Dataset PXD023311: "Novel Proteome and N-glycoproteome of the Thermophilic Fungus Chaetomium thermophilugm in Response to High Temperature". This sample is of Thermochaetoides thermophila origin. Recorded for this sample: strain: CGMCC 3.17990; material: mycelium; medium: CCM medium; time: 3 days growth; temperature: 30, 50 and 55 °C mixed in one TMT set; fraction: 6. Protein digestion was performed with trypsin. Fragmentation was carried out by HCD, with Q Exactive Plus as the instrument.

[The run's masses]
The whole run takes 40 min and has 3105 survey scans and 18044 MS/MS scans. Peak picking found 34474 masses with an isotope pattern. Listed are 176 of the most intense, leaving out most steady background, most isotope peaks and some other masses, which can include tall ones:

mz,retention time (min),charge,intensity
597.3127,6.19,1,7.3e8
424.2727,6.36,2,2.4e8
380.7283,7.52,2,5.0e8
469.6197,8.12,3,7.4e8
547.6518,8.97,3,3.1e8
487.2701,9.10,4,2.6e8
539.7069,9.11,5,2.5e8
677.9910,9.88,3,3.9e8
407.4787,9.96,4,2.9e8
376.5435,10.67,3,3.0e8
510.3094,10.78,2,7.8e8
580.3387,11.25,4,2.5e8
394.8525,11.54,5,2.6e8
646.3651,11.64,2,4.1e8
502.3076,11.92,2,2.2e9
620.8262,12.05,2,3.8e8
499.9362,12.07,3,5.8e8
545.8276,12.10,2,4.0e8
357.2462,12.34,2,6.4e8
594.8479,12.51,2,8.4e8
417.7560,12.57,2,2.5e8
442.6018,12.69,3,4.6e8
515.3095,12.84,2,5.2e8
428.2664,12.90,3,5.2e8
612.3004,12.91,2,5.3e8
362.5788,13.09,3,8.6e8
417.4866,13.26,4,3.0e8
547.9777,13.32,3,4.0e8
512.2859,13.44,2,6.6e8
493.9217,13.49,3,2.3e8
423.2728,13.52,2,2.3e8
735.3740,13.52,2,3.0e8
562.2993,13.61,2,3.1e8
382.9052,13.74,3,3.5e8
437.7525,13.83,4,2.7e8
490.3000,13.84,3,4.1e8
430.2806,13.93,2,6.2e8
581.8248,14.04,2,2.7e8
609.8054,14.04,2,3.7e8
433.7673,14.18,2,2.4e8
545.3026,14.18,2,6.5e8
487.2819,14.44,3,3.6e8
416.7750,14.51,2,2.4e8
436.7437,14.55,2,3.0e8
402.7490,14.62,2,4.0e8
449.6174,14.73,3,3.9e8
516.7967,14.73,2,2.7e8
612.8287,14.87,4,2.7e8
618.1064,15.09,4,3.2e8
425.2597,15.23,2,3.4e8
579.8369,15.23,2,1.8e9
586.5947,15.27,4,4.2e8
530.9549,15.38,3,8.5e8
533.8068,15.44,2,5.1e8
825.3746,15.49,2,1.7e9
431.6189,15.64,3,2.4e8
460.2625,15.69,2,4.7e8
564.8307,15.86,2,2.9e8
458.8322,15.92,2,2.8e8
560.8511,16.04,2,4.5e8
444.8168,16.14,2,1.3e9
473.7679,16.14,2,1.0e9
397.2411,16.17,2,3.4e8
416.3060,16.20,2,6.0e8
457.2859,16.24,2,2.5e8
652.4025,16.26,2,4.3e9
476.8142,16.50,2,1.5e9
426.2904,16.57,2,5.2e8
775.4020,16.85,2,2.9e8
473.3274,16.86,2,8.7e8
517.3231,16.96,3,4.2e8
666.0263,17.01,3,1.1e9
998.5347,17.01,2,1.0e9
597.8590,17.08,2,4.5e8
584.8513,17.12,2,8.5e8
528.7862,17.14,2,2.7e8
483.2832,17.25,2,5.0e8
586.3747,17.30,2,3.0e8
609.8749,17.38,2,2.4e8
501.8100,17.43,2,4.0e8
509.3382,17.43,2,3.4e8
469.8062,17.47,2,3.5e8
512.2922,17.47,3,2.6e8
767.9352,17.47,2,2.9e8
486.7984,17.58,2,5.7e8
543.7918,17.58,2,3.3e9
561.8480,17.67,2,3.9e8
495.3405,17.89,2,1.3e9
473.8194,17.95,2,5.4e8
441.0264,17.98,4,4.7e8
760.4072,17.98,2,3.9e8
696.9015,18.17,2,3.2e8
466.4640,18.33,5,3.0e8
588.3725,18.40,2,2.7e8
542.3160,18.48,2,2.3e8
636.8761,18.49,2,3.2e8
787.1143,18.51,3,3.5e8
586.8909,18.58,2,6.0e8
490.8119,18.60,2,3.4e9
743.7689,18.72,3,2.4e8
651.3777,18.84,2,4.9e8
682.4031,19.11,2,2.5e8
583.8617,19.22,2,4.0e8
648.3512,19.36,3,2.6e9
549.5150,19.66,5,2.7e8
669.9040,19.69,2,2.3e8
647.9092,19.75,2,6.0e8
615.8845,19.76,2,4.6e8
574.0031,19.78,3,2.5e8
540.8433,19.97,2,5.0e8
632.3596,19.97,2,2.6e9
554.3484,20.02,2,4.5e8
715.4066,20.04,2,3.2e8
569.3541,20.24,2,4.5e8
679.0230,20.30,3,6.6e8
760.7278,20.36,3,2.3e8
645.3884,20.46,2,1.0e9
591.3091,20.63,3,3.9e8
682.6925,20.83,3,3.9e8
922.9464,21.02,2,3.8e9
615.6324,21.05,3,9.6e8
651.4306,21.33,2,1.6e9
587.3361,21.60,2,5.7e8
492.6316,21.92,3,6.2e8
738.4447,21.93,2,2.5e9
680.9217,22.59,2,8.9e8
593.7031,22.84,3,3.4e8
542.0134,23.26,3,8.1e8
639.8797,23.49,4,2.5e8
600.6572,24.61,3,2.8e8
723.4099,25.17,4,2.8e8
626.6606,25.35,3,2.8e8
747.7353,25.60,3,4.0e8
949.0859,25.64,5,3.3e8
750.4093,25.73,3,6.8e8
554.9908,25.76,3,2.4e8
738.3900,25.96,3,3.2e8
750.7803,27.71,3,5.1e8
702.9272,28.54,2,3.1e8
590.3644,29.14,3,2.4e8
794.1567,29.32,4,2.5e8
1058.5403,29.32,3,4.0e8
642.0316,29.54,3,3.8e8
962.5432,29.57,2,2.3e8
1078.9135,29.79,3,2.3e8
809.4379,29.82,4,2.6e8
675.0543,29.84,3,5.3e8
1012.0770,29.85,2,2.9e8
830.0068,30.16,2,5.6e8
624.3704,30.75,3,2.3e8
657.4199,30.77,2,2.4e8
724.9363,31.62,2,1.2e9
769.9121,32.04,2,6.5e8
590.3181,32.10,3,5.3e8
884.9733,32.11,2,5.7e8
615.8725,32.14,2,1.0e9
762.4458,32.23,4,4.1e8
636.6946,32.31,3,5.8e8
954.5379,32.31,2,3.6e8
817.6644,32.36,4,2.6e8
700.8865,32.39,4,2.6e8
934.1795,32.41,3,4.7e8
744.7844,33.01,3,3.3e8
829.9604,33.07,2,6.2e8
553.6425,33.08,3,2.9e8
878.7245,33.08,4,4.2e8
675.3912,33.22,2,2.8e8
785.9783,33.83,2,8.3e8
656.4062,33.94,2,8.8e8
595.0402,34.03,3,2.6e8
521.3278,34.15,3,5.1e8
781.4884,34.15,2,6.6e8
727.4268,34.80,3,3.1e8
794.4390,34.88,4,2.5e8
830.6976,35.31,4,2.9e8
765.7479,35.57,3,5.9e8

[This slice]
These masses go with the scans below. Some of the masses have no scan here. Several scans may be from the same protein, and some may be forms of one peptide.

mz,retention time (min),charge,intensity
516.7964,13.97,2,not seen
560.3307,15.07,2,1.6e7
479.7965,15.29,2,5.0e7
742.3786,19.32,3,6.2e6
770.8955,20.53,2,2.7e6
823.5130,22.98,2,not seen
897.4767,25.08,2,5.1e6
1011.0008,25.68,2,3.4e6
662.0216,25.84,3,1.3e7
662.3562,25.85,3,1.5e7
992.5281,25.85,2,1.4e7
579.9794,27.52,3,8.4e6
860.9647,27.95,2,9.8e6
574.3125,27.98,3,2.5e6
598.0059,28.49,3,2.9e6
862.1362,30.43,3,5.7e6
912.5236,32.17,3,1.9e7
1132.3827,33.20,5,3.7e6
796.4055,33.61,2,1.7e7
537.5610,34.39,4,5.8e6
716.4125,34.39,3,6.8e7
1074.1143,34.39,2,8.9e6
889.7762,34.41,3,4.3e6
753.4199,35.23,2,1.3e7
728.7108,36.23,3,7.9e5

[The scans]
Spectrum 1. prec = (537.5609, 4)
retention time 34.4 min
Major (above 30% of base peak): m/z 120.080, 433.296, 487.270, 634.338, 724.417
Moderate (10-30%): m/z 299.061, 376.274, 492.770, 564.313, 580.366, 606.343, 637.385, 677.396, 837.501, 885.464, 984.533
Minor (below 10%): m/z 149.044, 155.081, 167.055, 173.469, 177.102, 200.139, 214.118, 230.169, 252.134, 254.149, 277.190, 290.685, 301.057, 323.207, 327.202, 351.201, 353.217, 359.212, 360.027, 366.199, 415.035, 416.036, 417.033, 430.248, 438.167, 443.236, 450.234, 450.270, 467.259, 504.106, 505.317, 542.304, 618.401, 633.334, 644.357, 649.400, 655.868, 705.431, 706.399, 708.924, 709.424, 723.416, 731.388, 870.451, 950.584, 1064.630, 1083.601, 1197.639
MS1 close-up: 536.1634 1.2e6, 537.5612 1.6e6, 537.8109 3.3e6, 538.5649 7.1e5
Peptide candidates: {"[TMT6plex]-EAGFPPGVVNIISGFGK[TMT6plex]": "99%"}
Protein: aldehyde dehydrogenase (NAD(+)) (CTHT_0006570, G0RYG1, Chaetomium thermophilum)
Assignments:
y1	376.274
y2	433.296
y3	580.366
y3 2+	290.685
y4	637.385
y5	724.417
y6	837.501
y7	950.584
y8	1064.630
y12 2+	708.924
b1	359.212
b2	430.248
b3	487.270
b4	634.338
b5	731.388
b7	885.464
b8	984.533
b9	1083.601
b10	1197.639
a4	606.343
internal-PG	155.081
internal-VN	214.118
internal-PPG	252.134
internal-PGV	254.149
internal-VNI	327.202
internal-PPGV	351.201
internal-PGVV	353.217
internal-PPGVV	450.270
internal-PGVVN	467.259
internal-PPGVVN	564.313
immonium F	120.080
cleaved tag	230.169
y12 2+ 13C	709.424

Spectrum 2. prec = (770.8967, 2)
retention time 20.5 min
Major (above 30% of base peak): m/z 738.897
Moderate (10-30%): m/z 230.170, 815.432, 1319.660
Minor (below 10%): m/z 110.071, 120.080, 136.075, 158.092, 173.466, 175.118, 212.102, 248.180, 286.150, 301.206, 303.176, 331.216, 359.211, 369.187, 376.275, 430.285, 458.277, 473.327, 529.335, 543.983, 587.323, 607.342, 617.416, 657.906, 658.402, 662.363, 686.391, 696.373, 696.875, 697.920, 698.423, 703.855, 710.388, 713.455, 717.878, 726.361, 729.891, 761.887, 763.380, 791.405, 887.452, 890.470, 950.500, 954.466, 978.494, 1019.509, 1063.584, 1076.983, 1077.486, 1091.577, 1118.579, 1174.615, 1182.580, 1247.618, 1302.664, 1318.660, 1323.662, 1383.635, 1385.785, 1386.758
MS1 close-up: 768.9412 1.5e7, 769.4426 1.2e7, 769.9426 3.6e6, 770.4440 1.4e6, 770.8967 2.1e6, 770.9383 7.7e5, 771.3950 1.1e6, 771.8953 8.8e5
Peptide candidates: {"[TMT6plex]-EVEVEYLM[Oxidation]QR": "99%"}
Protein: Chorismate mutase (CTHT_0034520, G0S6D4, Chaetomium thermophilum)
Assignments:
y1	175.118
y2	303.176
y5	726.361
y7	954.466
y9	1182.580
b1	359.211
b2	458.277
b3	587.323
b4	686.391
b5	815.432
b6	978.494
b7	1091.577
y1-NH3	158.092
y2-NH3	286.150
y5-CH4SO	662.363
y6-CH4SO	791.405
y7-CH4SO	890.470
y8-CH4SO	1019.509
y9-CH4SO	1118.579
b8-CH4SO	1174.615
a1	331.216
a2	430.285
a6	950.500
a7	1063.584
prec-CH4SO 2+	738.897
prec-H2O 2+	761.887
immonium Y	136.075
cleaved tag	230.170

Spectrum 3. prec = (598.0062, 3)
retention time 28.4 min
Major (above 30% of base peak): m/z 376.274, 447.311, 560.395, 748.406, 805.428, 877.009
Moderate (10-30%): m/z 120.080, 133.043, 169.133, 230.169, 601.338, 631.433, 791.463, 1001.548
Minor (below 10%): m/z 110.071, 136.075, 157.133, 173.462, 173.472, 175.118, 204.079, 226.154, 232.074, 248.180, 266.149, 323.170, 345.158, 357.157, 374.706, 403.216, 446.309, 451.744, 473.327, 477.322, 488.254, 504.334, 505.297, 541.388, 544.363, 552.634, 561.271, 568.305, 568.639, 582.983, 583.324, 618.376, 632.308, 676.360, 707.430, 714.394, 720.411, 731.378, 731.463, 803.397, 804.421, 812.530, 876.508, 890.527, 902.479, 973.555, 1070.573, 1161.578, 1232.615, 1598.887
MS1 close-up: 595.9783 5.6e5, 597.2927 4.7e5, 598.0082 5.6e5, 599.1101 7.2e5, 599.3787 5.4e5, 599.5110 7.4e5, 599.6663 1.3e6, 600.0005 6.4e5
Peptide candidates: {"[TMT6plex]-EEIFGPVC[Carbamidomethyl]AIAK[TMT6plex]": "99%"}
Protein: aldehyde dehydrogenase (NAD(+)) (CTHT_0006570, G0RYG1, Chaetomium thermophilum)
Assignments:
y1	376.274
y2	447.311
y3	560.395
y4	631.433
y5	791.463
y6	890.527
b2	488.254
b3	601.338
b4	748.406
b5	805.428
b6	902.479
b7	1001.548
b8	1161.578
b9	1232.615
b3-H2O	583.324
a4	720.411
a7	973.555
internal-C[Carbamidomethyl]A-CO	204.079
internal-C[Carbamidomethyl]A	232.074
internal-C[Carbamidomethyl]AI	345.158
internal-PVC[Carbamidomethyl]	357.157
immonium F	120.080
immonium C(cam)	133.043
cleaved tag	230.169

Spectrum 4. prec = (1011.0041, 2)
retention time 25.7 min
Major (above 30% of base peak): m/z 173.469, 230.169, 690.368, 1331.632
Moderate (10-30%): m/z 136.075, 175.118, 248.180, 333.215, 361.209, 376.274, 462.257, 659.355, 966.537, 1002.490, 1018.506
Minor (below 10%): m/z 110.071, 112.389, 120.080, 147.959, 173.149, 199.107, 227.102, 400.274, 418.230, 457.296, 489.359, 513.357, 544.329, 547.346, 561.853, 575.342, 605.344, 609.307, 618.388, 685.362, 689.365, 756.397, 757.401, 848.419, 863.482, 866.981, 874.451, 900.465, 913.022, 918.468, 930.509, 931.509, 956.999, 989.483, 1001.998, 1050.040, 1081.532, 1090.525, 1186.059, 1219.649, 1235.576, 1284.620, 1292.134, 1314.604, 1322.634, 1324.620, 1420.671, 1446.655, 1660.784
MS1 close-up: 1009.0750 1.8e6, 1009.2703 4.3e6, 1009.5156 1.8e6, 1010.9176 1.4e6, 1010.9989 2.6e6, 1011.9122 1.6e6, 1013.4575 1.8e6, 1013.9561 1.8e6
Peptide candidates: {"[TMT6plex]-MTLDPSESINNMGNLR": "99%"}
Protein: Putative lipid-binding protein (CTHT_0056130, G0SC68, Chaetomium thermophilum)
Assignments:
y1	175.118
y9	1018.506
y12	1331.632
y13	1446.655
y15	1660.784
b1	361.209
b2	462.257
b3	575.342
b4	690.368
b6	874.451
b8	1090.525
y12-NH3	1314.604
a1	333.215
a3	547.346
prec-H2O 2+	1001.998
prec-NH3 2+	1002.490
cleaved tag	230.169

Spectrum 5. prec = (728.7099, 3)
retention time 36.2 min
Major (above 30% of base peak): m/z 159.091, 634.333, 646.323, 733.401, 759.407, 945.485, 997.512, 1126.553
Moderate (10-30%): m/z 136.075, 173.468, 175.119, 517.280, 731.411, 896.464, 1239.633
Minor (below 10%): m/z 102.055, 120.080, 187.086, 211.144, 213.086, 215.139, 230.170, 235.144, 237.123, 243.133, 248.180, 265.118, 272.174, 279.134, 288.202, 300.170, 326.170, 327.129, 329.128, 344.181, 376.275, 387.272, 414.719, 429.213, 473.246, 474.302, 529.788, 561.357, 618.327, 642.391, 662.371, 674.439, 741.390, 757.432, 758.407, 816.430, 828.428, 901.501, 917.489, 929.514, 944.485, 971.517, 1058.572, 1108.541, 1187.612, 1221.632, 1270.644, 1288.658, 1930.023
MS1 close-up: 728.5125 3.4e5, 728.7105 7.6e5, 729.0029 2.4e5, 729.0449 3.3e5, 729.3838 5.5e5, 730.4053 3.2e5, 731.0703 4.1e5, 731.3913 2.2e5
Peptide candidates: {"[TMT6plex]-ATDELWLETYVC[Carbamidomethyl]SVLR": "99%"}
Protein: Bud site selection protein (CTHT_0035890, G0S724, Chaetomium thermophilum)
Assignments:
y1	175.119
y2	288.202
y3	387.272
y4	474.302
y5	634.333
y6	733.401
y7	896.464
y8	997.512
y9	1126.553
y10	1239.633
b3	517.280
b4	646.323
b5	759.407
b6	945.485
b7	1058.572
b8	1187.612
b9	1288.658
y9-H2O	1108.541
y10-H2O	1221.632
b5-H2O	741.390
b9-H2O	1270.644
a4	618.327
a5	731.411
a6	917.489
internal-EL-CO	215.139
internal-TY-CO	237.123
internal-EL	243.133
internal-TY	265.118
internal-LW-CO	272.174
internal-LW	300.170
internal-LET-H2O	326.170
internal-LET	344.181
internal-ELW	429.213
immonium E	102.055
immonium Y	136.075
immonium W	159.091
cleaved tag	230.170

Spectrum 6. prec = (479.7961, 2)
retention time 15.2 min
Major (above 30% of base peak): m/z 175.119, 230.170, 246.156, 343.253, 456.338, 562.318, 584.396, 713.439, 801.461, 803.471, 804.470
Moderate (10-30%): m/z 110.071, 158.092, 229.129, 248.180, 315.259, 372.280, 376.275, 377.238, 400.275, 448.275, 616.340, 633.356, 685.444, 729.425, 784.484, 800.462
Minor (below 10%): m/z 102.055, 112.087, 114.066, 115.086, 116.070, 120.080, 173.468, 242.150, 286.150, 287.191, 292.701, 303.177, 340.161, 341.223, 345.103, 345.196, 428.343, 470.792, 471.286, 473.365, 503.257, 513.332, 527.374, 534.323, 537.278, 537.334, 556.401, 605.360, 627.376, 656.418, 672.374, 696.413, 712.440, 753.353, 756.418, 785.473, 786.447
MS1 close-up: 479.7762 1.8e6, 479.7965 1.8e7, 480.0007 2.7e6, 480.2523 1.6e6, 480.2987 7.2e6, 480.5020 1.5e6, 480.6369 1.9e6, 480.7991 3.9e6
Peptide candidates: {"[TMT6plex]-LLEAGAR": "60%", "another sequence or form": "40%"}
Protein: GIT Spa2 homology (SHD) domain-containing protein (CTHT_0060380, G0SF08, Chaetomium thermophilum), if the peptide is right
Assignments:
y1	175.119
y2	246.156
y3	303.177
y5	503.257
y6	616.340
b1	343.253
b2	456.338
b4	656.418
b5	713.439
y1-NH3	158.092
y2-NH3	229.129
y3-NH3	286.150
a1	315.259
a2	428.343
a5	685.444
prec-H2O 2+	470.792
prec-NH3 2+	471.286
immonium E	102.055
immonium R-NH3	112.087
cleaved tag	230.170

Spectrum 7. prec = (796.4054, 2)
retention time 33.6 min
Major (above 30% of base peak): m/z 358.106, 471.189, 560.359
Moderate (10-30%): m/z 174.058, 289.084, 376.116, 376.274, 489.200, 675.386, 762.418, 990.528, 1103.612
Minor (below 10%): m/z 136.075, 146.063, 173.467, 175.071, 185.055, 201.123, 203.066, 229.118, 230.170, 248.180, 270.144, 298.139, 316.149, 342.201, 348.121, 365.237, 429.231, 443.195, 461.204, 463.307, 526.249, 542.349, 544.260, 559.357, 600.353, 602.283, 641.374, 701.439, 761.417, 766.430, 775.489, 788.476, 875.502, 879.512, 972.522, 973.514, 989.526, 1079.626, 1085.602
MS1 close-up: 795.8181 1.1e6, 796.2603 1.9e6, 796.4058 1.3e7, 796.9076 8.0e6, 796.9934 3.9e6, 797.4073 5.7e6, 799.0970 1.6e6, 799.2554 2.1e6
Peptide candidates: {"[Acetyl]-MDSLIDLSDPSK[TMT6plex]": "99%"}
Protein: Chorismate mutase (CTHT_0034520, G0S6D4, Chaetomium thermophilum)
Assignments:
y1	376.274
y2	463.307
y3	560.359
y4	675.386
y5	762.418
y6	875.502
y7	990.528
y8	1103.612
b1	174.058
b2	289.084
b3	376.116
b4	489.200
b5	602.283
y3-H2O	542.349
y7-H2O	972.522
y8-H2O	1085.602
b3-H2O	358.106
b4-H2O	471.189
a1	146.063
a3	348.121
a4	461.204
internal-DS-CO	175.071
internal-DS-H2O	185.055
internal-SL	201.123
internal-DS	203.066
internal-ID	229.118
internal-DSL-H2O	298.139
internal-DSL	316.149
internal-LID	342.201
internal-DSLI	429.231
cleaved tag	230.170

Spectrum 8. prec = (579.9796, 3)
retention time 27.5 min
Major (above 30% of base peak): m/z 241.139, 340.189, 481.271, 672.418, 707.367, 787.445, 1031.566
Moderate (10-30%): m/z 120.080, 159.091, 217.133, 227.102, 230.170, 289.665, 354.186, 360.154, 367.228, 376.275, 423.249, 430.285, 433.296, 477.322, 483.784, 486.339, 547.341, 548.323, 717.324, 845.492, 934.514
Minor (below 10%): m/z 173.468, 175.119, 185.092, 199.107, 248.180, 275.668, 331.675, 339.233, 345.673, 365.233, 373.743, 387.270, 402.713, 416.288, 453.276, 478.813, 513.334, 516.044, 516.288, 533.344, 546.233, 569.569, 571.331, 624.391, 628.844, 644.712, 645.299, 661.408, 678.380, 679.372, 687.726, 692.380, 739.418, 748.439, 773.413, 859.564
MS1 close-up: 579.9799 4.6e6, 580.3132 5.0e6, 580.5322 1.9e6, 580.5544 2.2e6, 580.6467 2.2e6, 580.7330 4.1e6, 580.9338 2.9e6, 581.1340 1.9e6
Peptide candidates: {"[TMT6plex]-HNPEPFDWVVIR": "99%"}
Protein: allantoicase (CTHT_0002780, G0RZF5, Chaetomium thermophilum)
Assignments:
y1	175.119
y3	387.270
y4	486.339
y5	672.418
y6	787.445
y7	934.514
y8	1031.566
y8 2+	516.288
b1	367.228
b2	481.271
b2 2+	241.139
b3 2+	289.665
b4	707.367
b4 2+	354.186
b5 2+	402.713
b4-NH3 2+	345.673
a1	339.233
a2	453.276
a4	679.372
internal-PE-CO	199.107
internal-PE	227.102
internal-PFD	360.154
internal-PFDW	546.233
internal-PFDWV	645.299
immonium F	120.080
immonium W	159.091
cleaved tag	230.170

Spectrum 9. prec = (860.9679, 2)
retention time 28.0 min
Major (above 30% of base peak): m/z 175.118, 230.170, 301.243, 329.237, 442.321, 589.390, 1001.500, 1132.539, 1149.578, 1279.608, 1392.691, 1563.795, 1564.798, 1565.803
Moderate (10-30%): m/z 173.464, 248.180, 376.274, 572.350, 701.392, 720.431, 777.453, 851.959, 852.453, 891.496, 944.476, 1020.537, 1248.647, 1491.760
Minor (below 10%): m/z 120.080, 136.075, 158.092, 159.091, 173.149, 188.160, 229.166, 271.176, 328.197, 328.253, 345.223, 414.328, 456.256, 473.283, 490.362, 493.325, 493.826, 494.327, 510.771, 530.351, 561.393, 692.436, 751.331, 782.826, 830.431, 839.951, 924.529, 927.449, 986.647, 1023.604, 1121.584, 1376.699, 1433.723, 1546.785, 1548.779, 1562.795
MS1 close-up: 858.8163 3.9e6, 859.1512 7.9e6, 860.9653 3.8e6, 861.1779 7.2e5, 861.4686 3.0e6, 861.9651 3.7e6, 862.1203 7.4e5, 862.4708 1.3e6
Peptide candidates: {"[TMT6plex]-VLFMGNEEVQGIR": "99%"}
Protein: Bud site selection protein (CTHT_0035890, G0S724, Chaetomium thermophilum)
Assignments:
y1	175.118
y3	345.223
y4	473.283
y5	572.350
y6	701.392
y7	830.431
y8	944.476
y9	1001.500
y10	1132.539
y11	1279.608
y12	1392.691
b1	329.237
b2	442.321
b3	589.390
b4	720.431
b5	777.453
b6	891.496
b7	1020.537
b8	1149.578
b9	1248.647
b10	1376.699
b11	1433.723
y1-NH3	158.092
y2-NH3	271.176
y3-NH3	328.197
y4-NH3	456.256
y8-NH3	927.449
a1	301.243
a2	414.328
a3	561.393
a4	692.436
a8	1121.584
prec-H2O 2+	851.959
prec-NH3 2+	852.453
immonium F	120.080
cleaved tag	230.170

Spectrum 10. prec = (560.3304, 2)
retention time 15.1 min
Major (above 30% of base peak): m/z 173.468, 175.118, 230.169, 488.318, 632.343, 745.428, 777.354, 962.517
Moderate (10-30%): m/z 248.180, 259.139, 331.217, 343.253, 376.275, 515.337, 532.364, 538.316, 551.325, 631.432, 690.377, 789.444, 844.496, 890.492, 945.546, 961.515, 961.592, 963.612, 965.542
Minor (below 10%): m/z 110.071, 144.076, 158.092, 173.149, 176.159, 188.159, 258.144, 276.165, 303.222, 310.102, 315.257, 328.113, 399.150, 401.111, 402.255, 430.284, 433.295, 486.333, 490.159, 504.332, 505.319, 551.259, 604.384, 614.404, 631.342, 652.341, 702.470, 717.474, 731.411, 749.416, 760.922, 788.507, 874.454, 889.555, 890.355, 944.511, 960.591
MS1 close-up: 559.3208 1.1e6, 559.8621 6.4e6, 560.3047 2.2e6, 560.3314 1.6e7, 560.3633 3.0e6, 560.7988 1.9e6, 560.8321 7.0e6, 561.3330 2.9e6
Peptide candidates: {"[TMT6plex]-TVSDIVTR": "99%"}
Protein: Alpha,alpha-trehalose phosphate synthase subunit-like protein (CTHT_0055710, G0SC30, Chaetomium thermophilum)
Assignments:
y1	175.118
y2	276.165
y4	488.318
y6	690.377
y7	789.444
b1	331.217
b2	430.284
b4	632.343
b5	745.428
b6	844.496
b7	945.546
y1-NH3	158.092
y2-NH3	259.139
a1	303.222
prec-H2O 2+	551.325
cleaved tag	230.169

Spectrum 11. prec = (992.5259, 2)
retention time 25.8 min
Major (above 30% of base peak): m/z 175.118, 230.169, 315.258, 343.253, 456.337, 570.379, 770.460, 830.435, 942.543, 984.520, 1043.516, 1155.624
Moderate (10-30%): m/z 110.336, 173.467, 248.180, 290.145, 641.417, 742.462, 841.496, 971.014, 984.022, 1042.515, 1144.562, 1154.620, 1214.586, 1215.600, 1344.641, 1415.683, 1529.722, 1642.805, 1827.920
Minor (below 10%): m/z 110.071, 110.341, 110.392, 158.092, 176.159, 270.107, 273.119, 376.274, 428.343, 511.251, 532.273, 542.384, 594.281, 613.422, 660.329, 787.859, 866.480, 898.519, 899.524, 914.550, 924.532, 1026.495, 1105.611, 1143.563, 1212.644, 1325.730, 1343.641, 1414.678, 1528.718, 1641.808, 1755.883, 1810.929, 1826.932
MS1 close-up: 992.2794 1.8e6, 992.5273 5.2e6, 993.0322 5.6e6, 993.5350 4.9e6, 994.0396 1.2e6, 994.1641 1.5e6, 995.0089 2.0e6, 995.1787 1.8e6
Peptide candidates: {"[TMT6plex]-LLNAEATPDGLQLEDR": "99%"}
Protein: Alpha,alpha-trehalose phosphate synthase subunit-like protein (CTHT_0055710, G0SC30, Chaetomium thermophilum)
Assignments:
y1	175.118
y2	290.145
y4	532.273
y5	660.329
y7	830.435
y9	1042.515
y10	1143.563
y12	1343.641
y13	1414.678
y14	1528.718
y15	1641.808
b1	343.253
b2	456.337
b3	570.379
b4	641.417
b5	770.460
b6	841.496
b7	942.543
b9	1154.620
y1-NH3	158.092
y2-NH3	273.119
b7-H2O	924.532
a1	315.258
a2	428.343
a3	542.384
a4	613.422
a5	742.462
a7	914.550
prec-NH3 2+	984.022
internal-PDG	270.107
internal-PDGLQ	511.251
cleaved tag	230.169
prec-NH3 2+ 13C	984.520
y10 13C	1144.562
b9 13C	1155.624

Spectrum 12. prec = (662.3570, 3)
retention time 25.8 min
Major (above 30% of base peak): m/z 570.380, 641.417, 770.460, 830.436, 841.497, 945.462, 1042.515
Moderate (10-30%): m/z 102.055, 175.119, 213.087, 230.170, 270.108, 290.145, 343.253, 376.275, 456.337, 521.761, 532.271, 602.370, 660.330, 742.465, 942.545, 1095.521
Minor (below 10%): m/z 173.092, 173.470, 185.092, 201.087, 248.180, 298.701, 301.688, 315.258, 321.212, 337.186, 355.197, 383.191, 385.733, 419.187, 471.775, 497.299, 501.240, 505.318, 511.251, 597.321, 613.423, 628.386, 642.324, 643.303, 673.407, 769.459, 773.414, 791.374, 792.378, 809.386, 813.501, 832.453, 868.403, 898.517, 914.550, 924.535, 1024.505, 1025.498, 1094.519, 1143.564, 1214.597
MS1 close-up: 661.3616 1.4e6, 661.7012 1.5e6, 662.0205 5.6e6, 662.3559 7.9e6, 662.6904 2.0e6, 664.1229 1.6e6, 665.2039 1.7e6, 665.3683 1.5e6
Peptide candidates: {"[TMT6plex]-LLNAEATPDGLQLEDR via the M+1 peak": "99%"}
Protein: Alpha,alpha-trehalose phosphate synthase subunit-like protein (CTHT_0055710, G0SC30, Chaetomium thermophilum)
Assignments:
y1	175.119
y2	290.145
y3	419.187
y4	532.271
y5	660.330
y6	773.414
y7	830.436
y8	945.462
y9	1042.515
y9 2+	521.761
y10	1143.564
y11	1214.597
b1	343.253
b2	456.337
b3	570.380
b4	641.417
b5	770.460
b6	841.497
b7	942.545
y5-H2O	642.324
y5-NH3	643.303
y9-H2O	1024.505
b7-H2O	924.535
a1	315.258
a4	613.423
a5	742.465
a6	813.501
a7	914.550
internal-AT	173.092
internal-PD-CO	185.092
internal-AE	201.087
internal-PD	213.087
internal-PDG	270.108
internal-PDGL	383.191
internal-PDGLQ	511.251
immonium E	102.055
cleaved tag	230.170

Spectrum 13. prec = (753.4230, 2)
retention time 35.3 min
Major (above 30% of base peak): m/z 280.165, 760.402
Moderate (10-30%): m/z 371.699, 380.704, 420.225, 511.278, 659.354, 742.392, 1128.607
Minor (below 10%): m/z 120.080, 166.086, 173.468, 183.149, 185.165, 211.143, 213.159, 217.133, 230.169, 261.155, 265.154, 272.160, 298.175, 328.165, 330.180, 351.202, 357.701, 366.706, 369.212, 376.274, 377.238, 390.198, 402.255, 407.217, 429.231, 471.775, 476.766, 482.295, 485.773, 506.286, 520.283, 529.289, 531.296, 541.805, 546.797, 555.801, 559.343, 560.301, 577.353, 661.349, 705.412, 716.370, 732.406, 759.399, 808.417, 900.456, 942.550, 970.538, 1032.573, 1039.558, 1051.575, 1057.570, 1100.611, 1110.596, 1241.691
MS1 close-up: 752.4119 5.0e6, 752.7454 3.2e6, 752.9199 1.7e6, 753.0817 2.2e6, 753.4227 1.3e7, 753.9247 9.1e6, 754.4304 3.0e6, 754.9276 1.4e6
Peptide candidates: {"[TMT6plex]-TAEQTPLSALVF": "99%"}
Protein: aldehyde dehydrogenase (NAD(+)) (CTHT_0006570, G0RYG1, Chaetomium thermophilum)
Assignments:
y1	166.086
y2	265.154
b2	402.255
b3	531.296
b4	659.354
b5	760.402
b7	970.538
b8	1057.570
b9	1128.607
b10	1241.691
b5-H2O	742.392
b8-H2O	1039.558
b9-H2O	1110.596
a5	732.406
a7	942.550
a9	1100.611
internal-PL-CO	183.149
internal-LV-CO	185.165
internal-PL	211.143
internal-LV	213.159
internal-LSA	272.160
internal-PLS-H2O	280.165
internal-PLS	298.175
internal-PLSA	369.212
internal-PLSAL	482.295
immonium F	120.080
cleaved tag	230.169

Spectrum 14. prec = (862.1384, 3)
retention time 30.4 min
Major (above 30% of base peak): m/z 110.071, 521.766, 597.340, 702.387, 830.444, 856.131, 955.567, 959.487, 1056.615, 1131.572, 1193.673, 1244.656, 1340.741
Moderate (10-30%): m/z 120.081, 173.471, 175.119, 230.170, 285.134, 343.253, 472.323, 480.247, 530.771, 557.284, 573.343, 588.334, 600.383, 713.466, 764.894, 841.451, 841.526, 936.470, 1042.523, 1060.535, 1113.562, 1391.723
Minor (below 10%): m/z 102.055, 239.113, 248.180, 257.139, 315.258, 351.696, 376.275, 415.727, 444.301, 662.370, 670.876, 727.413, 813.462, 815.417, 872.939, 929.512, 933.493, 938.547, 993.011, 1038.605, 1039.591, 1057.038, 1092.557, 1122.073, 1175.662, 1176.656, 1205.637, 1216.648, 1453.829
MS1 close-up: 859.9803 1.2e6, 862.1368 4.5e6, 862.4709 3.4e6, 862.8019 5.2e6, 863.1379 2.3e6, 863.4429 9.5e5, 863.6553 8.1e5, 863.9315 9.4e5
Peptide candidates: {"[TMT6plex]-LTEEQETALFHTNQLQALIR": "90%"}
Protein: VLRF1 domain-containing protein (CTHT_0008230, G0S001, Chaetomium thermophilum)
Assignments:
y1	175.119
y4	472.323
y5	600.383
y6	713.466
y7	841.526
y8	955.567
y9	1056.615
y10	1193.673
y10 2+	597.340
y11	1340.741
y11 2+	670.876
y12	1453.829
y12 2+	727.413
y14 2+	813.462
b1	343.253
b2	444.301
b3	573.343
b4	702.387
b5	830.444
b6	959.487
b7	1060.535
b8	1131.572
b9	1244.656
b10	1391.723
b11 2+	764.894
b12 2+	815.417
b14 2+	936.470
b15 2+	993.011
b16 2+	1057.038
b17 2+	1092.557
b19 2+	1205.637
y8-NH3	938.547
y9-H2O	1038.605
y9-NH3	1039.591
y10-H2O	1175.662
y10-NH3	1176.656
y10-H2O 2+	588.334
y16-NH3 2+	933.493
b7-H2O	1042.523
b8-H2O	1113.562
a1	315.258
prec-H2O 3+	856.131
internal-HT	239.113
internal-FH-CO	257.139
internal-FH	285.134
immonium E	102.055
immonium H	110.071
immonium F	120.081
cleaved tag	230.170

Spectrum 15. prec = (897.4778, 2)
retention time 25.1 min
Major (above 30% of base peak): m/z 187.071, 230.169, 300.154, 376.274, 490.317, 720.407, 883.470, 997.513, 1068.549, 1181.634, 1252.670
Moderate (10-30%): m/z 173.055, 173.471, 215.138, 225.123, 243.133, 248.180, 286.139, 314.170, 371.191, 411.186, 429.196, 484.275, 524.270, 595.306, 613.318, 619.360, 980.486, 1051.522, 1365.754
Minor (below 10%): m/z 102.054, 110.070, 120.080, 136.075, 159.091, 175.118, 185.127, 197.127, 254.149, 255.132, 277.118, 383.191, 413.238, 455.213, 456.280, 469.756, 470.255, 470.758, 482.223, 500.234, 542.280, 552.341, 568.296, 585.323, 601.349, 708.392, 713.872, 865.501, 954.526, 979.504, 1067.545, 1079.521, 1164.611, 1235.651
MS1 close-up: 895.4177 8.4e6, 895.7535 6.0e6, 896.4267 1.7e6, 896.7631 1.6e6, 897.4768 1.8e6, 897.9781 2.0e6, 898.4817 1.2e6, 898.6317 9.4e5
Peptide candidates: {"ELGELALANYTENK[TMT6plex]": "99%"}
Protein: aldehyde dehydrogenase (NAD(+)) (CTHT_0006570, G0RYG1, Chaetomium thermophilum)
Assignments:
y1	376.274
y2	490.317
y3	619.360
y4	720.407
y5	883.470
y6	997.513
y7	1068.549
y8	1181.634
y9	1252.670
y10	1365.754
b2	243.133
b3	300.154
b4	429.196
b5	542.280
b6	613.318
y3-H2O	601.349
y6-H2O	979.504
y6-NH3	980.486
y7-NH3	1051.522
y8-NH3	1164.611
y9-NH3	1235.651
b2-H2O	225.123
b4-H2O	411.186
b5-H2O	524.270
b6-H2O	595.306
b7-H2O	708.392
a1	102.054
a2	215.138
a6	585.323
internal-LA	185.127
internal-GE	187.071
internal-ELA	314.170
internal-GELA	371.191
internal-LGEL	413.238
immonium Y	136.075
cleaved tag	230.169

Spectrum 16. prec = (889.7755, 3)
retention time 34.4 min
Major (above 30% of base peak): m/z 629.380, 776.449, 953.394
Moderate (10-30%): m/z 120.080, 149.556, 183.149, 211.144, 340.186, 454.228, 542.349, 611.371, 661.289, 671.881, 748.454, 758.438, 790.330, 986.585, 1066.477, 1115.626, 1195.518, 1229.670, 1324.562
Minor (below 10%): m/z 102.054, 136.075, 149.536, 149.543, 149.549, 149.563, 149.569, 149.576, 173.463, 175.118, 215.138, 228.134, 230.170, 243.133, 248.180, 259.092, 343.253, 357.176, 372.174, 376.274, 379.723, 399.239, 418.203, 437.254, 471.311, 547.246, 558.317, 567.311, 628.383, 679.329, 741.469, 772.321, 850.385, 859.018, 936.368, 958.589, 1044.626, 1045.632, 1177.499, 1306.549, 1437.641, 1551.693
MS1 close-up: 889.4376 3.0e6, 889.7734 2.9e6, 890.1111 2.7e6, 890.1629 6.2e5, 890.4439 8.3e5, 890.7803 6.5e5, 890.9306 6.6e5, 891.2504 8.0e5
Peptide candidates: {"[TMT6plex]-LGAASFPLENLEEIYENENER via the M+1 peak": "99%"}
Protein: Putative lipid-binding protein (CTHT_0056130, G0SC68, Chaetomium thermophilum)
Assignments:
y1	175.118
y3	418.203
y4	547.246
y5	661.289
y6	790.330
y7	953.394
y8	1066.477
y9	1195.518
y10	1324.562
y11	1437.641
y12	1551.693
b1	343.253
b3	471.311
b4	542.349
b5	629.380
b6	776.449
b8	986.585
b9	1115.626
b10	1229.670
y6-H2O	772.321
y7-NH3	936.368
y9-H2O	1177.499
y10-H2O	1306.549
b5-H2O	611.371
b6-H2O	758.438
a6	748.454
a8	958.589
internal-PL-CO	183.149
internal-PL	211.144
internal-LE-CO	215.138
internal-NL	228.134
internal-LE	243.133
internal-EE	259.092
internal-PLE	340.186
internal-LEN	357.176
internal-LEE	372.174
internal-PLEN	454.228
internal-PLENL	567.311
immonium E	102.054
immonium F	120.080
immonium Y	136.075
cleaved tag	230.170

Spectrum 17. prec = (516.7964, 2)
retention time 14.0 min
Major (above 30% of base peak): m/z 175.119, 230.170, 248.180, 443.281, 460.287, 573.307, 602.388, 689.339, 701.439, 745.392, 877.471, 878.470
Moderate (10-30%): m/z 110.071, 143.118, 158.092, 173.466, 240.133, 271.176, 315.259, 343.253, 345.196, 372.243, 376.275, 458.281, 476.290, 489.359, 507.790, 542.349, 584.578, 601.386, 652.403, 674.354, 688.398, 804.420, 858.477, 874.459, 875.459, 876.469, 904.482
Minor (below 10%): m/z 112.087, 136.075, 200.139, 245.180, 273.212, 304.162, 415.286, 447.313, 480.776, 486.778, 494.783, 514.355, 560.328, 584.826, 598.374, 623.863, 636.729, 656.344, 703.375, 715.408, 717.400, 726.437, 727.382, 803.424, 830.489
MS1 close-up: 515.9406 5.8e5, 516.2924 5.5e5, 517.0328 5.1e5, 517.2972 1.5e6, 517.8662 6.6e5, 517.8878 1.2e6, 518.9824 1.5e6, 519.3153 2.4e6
Peptide candidates: {"[TMT6plex]-DLN[Deamidated]TAIR": "99%"}
Protein: aldehyde dehydrogenase (NAD(+)) (CTHT_0006570, G0RYG1, Chaetomium thermophilum)
Assignments:
y1	175.119
y4	460.287
y6	688.398
b1	345.196
b2	458.281
b3	573.307
b4	674.354
b5	745.392
b6	858.477
y1-NH3	158.092
y2-NH3	271.176
b4-H2O	656.344
b5-H2O	727.382
a5	717.400
prec-H2O 2+	507.790
immonium R-NH3	112.087
cleaved tag	230.170

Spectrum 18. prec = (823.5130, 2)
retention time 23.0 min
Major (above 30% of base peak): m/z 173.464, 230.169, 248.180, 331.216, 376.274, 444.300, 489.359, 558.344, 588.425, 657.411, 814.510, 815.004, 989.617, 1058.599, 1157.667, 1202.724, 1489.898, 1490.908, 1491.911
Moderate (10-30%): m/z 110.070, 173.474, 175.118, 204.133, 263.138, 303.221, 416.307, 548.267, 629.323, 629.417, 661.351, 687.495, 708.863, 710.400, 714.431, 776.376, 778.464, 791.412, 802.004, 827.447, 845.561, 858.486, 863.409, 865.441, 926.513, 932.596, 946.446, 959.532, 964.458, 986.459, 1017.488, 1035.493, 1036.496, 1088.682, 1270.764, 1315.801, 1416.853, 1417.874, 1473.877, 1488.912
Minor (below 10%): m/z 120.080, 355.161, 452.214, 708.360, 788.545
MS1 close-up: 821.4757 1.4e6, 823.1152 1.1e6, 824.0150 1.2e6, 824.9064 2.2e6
Peptide candidates: {"[TMT6plex]-TLNVGSGTVVIK[TMT6plex]": "99%"}
Protein: Putative lipid-binding protein (CTHT_0056130, G0SC68, Chaetomium thermophilum)
Assignments:
y1	376.274
y2	489.359
y3	588.425
y4	687.495
y5	788.545
y6	845.561
y7	932.596
y8	989.617
y9	1088.682
y10	1202.724
y11	1315.801
b1	331.216
b2	444.300
b3	558.344
b4	657.411
b5	714.431
b7	858.486
b8	959.532
b9	1058.599
b10	1157.667
a1	303.221
a2	416.307
a4	629.417
prec-H2O 2+	814.510
prec-NH3 2+	815.004
cleaved tag	230.169

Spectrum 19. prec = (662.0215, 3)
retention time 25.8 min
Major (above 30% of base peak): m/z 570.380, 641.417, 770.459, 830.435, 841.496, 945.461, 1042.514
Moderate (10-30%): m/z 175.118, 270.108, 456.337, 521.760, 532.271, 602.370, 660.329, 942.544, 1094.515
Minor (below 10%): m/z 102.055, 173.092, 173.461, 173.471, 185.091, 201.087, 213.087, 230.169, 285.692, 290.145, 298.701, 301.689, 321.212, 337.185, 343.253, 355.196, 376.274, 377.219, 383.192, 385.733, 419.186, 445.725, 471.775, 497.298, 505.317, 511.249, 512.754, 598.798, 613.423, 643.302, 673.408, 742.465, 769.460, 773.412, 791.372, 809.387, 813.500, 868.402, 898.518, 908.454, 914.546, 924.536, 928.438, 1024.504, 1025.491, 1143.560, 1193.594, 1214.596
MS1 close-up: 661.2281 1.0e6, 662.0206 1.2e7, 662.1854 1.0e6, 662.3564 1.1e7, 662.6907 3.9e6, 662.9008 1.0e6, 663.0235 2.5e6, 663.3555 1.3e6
The same neutral mass as scan 11, in a different charge state and at about the same time. The peaks in common include that scan's b7, y1, y2, y4, y5, y7, y9 and y10.
Peptide candidates: {"[TMT6plex]-LLNAEATPDGLQLEDR": "99%"}
Protein: Alpha,alpha-trehalose phosphate synthase subunit-like protein (CTHT_0055710, G0SC30, Chaetomium thermophilum)
Assignments:
y1	175.118
y2	290.145
y3	419.186
y4	532.271
y5	660.329
y6	773.412
y7	830.435
y8	945.461
y9	1042.514
y9 2+	521.760
y10	1143.560
y11	1214.596
b1	343.253
b2	456.337
b3	570.380
b4	641.417
b5	770.459
b6	841.496
b7	942.544
y5-NH3	643.302
y8-NH3	928.438
y9-H2O	1024.504
y9-NH3	1025.491
y9-H2O 2+	512.754
y11-H2O 2+	598.798
b7-H2O	924.536
a4	613.423
a5	742.465
a6	813.500
a7	914.546
internal-AT	173.092
internal-PD-CO	185.091
internal-AE	201.087
internal-PD	213.087
internal-PDG	270.108
internal-PDGL	383.192
internal-PDGLQ	511.249
immonium E	102.055
cleaved tag	230.169

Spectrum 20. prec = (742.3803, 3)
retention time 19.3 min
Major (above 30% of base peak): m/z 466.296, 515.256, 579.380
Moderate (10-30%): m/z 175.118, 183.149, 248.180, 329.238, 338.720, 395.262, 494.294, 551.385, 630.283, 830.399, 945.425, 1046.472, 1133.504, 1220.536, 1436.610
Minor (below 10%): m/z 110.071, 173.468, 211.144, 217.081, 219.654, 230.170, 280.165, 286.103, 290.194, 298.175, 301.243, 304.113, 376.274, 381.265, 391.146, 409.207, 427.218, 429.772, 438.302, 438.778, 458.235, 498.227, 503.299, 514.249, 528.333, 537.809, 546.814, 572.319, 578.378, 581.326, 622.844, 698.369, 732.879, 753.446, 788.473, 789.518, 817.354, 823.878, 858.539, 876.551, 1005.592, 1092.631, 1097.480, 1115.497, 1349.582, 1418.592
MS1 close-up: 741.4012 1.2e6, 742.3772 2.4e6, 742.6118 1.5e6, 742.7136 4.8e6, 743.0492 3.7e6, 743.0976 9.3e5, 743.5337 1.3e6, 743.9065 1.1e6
Peptide candidates: {"[TMT6plex]-VHIPLSESSTDSIDGPADR": "99%"}
Protein: Alpha,alpha-trehalose phosphate synthase subunit-like protein (CTHT_0055710, G0SC30, Chaetomium thermophilum)
Assignments:
y1	175.118
y4	458.235
y5	515.256
y6	630.283
y8	830.399
y9	945.425
y10	1046.472
y11	1133.504
y12	1220.536
y13	1349.582
y14	1436.610
y16 2+	823.878
b1	329.238
b2	466.296
b3	579.380
b3 2+	290.194
b4 2+	338.720
b5	789.518
b5 2+	395.262
b6	876.551
b6 2+	438.778
b7	1005.592
b7 2+	503.299
b8	1092.631
b8 2+	546.814
b11 2+	698.369
y5-NH3	498.227
y11-H2O	1115.497
y14-H2O	1418.592
b6-H2O	858.539
b6-H2O 2+	429.772
b7-H2O 2+	494.294
b8-H2O 2+	537.809
b9-H2O 2+	581.326
b12-H2O 2+	732.879
a1	301.243
a2	438.302
a3	551.385
internal-IP-CO	183.149
internal-IP	211.144
internal-SE	217.081
internal-PLS-H2O	280.165
internal-SES-H2O	286.103
internal-PLS	298.175
internal-SES	304.113
internal-SESS	391.146
internal-PLSE	427.218
internal-PLSES	514.249
immonium H	110.071
cleaved tag	230.170

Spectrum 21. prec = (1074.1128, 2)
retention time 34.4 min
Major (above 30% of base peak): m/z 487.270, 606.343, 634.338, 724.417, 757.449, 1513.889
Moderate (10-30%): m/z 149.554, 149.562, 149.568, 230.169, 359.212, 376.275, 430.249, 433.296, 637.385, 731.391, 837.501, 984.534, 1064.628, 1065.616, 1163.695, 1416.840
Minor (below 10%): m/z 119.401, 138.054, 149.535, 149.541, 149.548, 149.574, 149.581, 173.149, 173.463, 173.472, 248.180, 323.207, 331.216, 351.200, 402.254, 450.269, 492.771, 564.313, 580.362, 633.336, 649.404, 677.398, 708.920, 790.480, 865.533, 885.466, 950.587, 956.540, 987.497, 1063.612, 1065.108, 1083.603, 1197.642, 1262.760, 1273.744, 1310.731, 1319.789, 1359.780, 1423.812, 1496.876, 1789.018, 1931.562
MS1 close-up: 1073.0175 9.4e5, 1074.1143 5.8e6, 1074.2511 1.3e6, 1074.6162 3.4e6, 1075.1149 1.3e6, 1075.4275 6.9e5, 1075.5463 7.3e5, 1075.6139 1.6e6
The same neutral mass as scan 1, at another charge and at about the same time. Recurring here: that scan's y2, y3, y4, y5, y6, y7, y8 and y12 2+.
Peptide candidates: {"[TMT6plex]-EAGFPPGVVNIISGFGK[TMT6plex]": "99%"}
Protein: aldehyde dehydrogenase (NAD(+)) (CTHT_0006570, G0RYG1, Chaetomium thermophilum)
Assignments:
y1	376.275
y2	433.296
y3	580.362
y4	637.385
y5	724.417
y6	837.501
y7	950.587
y8	1064.628
y9	1163.695
y10	1262.760
y11	1319.789
y12	1416.840
y12 2+	708.920
y13	1513.889
y13 2+	757.449
y16	1789.018
b1	359.212
b2	430.249
b3	487.270
b4	634.338
b5	731.391
b7	885.466
b8	984.534
b9	1083.603
b10	1197.642
b11	1310.731
b12	1423.812
y13-NH3	1496.876
a1	331.216
a2	402.254
a4	606.343
a8	956.540
prec-H2O 2+	1065.108
internal-PPGV	351.200
internal-PPGVV	450.269
internal-PPGVVN	564.313
cleaved tag	230.169

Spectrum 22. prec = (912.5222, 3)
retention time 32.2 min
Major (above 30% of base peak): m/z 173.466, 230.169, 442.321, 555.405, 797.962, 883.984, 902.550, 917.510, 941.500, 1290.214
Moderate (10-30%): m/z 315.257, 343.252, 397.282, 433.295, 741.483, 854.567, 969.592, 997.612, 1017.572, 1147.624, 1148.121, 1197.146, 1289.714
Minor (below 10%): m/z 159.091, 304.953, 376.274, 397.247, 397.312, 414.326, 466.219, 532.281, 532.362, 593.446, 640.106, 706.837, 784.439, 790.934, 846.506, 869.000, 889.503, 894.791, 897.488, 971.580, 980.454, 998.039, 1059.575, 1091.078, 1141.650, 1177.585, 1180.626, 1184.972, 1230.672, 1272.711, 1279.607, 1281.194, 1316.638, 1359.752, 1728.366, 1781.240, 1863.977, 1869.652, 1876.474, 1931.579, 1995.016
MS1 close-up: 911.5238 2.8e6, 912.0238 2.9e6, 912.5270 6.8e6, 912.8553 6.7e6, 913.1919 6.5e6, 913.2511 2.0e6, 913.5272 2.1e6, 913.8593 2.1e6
Peptide candidates: no reliable match

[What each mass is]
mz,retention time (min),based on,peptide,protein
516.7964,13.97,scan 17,[TMT6plex]-DLN[Deamidated]TAIR,aldehyde dehydrogenase (NAD(+)) (G0RYG1)
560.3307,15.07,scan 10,[TMT6plex]-TVSDIVTR,"Alpha,alpha-trehalose phosphate synthase subunit-like protein (G0SC30)"
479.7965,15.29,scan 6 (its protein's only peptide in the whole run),[TMT6plex]-LLEAGAR (uncertain),"GIT Spa2 homology (SHD) domain-containing protein (G0SF08), if the peptide is right (rests on one peptide)"
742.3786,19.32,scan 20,[TMT6plex]-VHIPLSESSTDSIDGPADR,"Alpha,alpha-trehalose phosphate synthase subunit-like protein (G0SC30)"
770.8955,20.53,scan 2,[TMT6plex]-EVEVEYLM[Oxidation]QR,Chorismate mutase (G0S6D4)
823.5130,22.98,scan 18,[TMT6plex]-TLNVGSGTVVIK[TMT6plex],Putative lipid-binding protein (G0SC68)
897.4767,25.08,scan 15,ELGELALANYTENK[TMT6plex],aldehyde dehydrogenase (NAD(+)) (G0RYG1)
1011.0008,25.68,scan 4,[TMT6plex]-MTLDPSESINNMGNLR,Putative lipid-binding protein (G0SC68)
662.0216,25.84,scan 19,[TMT6plex]-LLNAEATPDGLQLEDR,"Alpha,alpha-trehalose phosphate synthase subunit-like protein (G0SC30)"
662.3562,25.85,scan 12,[TMT6plex]-LLNAEATPDGLQLEDR via the M+1 peak,"Alpha,alpha-trehalose phosphate synthase subunit-like protein (G0SC30)"
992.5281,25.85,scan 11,[TMT6plex]-LLNAEATPDGLQLEDR,"Alpha,alpha-trehalose phosphate synthase subunit-like protein (G0SC30)"
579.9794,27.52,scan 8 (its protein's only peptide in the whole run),[TMT6plex]-HNPEPFDWVVIR,allantoicase (G0RZF5) (rests on one peptide)
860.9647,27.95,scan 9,[TMT6plex]-VLFMGNEEVQGIR,Bud site selection protein (G0S724)
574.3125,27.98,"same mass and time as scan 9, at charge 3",[TMT6plex]-VLFMGNEEVQGIR,Bud site selection protein (G0S724)
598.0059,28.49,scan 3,[TMT6plex]-EEIFGPVC[Carbamidomethyl]AIAK[TMT6plex],aldehyde dehydrogenase (NAD(+)) (G0RYG1)
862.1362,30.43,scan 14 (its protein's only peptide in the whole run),[TMT6plex]-LTEEQETALFHTNQLQALIR,VLRF1 domain-containing protein (G0S001) (rests on one peptide)
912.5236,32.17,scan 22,unlabelled,-
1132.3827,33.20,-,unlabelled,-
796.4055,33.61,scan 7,[Acetyl]-MDSLIDLSDPSK[TMT6plex],Chorismate mutase (G0S6D4)
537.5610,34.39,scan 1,[TMT6plex]-EAGFPPGVVNIISGFGK[TMT6plex],aldehyde dehydrogenase (NAD(+)) (G0RYG1)
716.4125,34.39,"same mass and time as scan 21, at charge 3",[TMT6plex]-EAGFPPGVVNIISGFGK[TMT6plex],aldehyde dehydrogenase (NAD(+)) (G0RYG1)
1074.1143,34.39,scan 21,[TMT6plex]-EAGFPPGVVNIISGFGK[TMT6plex],aldehyde dehydrogenase (NAD(+)) (G0RYG1)
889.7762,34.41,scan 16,[TMT6plex]-LGAASFPLENLEEIYENENER via the M+1 peak,Putative lipid-binding protein (G0SC68)
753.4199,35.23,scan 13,[TMT6plex]-TAEQTPLSALVF,aldehyde dehydrogenase (NAD(+)) (G0RYG1)
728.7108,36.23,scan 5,[TMT6plex]-ATDELWLETYVC[Carbamidomethyl]SVLR,Bud site selection protein (G0S724)

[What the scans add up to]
- Scans 1, 3, 13, 15, 17 and 21: 5 peptides of aldehyde dehydrogenase (NAD(+)) (CTHT_0006570, G0RYG1, Chaetomium thermophilum). These scans cover residues 283-294, 300-316, 488-499, 525-531 and 566-579 of its 590 residues.
- Scans 2 and 7: 2 peptides of Chorismate mutase (CTHT_0034520, G0S6D4, Chaetomium thermophilum). These scans cover residues 1-12 and 252-261 of its 268 residues.
- Scans 4, 16 and 18: 3 peptides of Putative lipid-binding protein (CTHT_0056130, G0SC68, Chaetomium thermophilum). These scans cover residues 521-541, 1083-1098 and 1421-1432 of its 1993 residues.
- Scans 5 and 9: 2 peptides of Bud site selection protein (CTHT_0035890, G0S724, Chaetomium thermophilum). These scans cover residues 128-143 and 245-257 of its 694 residues.
- Scans 10, 11, 12, 19 and 20: 3 peptides of Alpha,alpha-trehalose phosphate synthase subunit-like protein (CTHT_0055710, G0SC30, Chaetomium thermophilum). These scans cover residues 80-98, 360-375 and 468-475 of its 905 residues.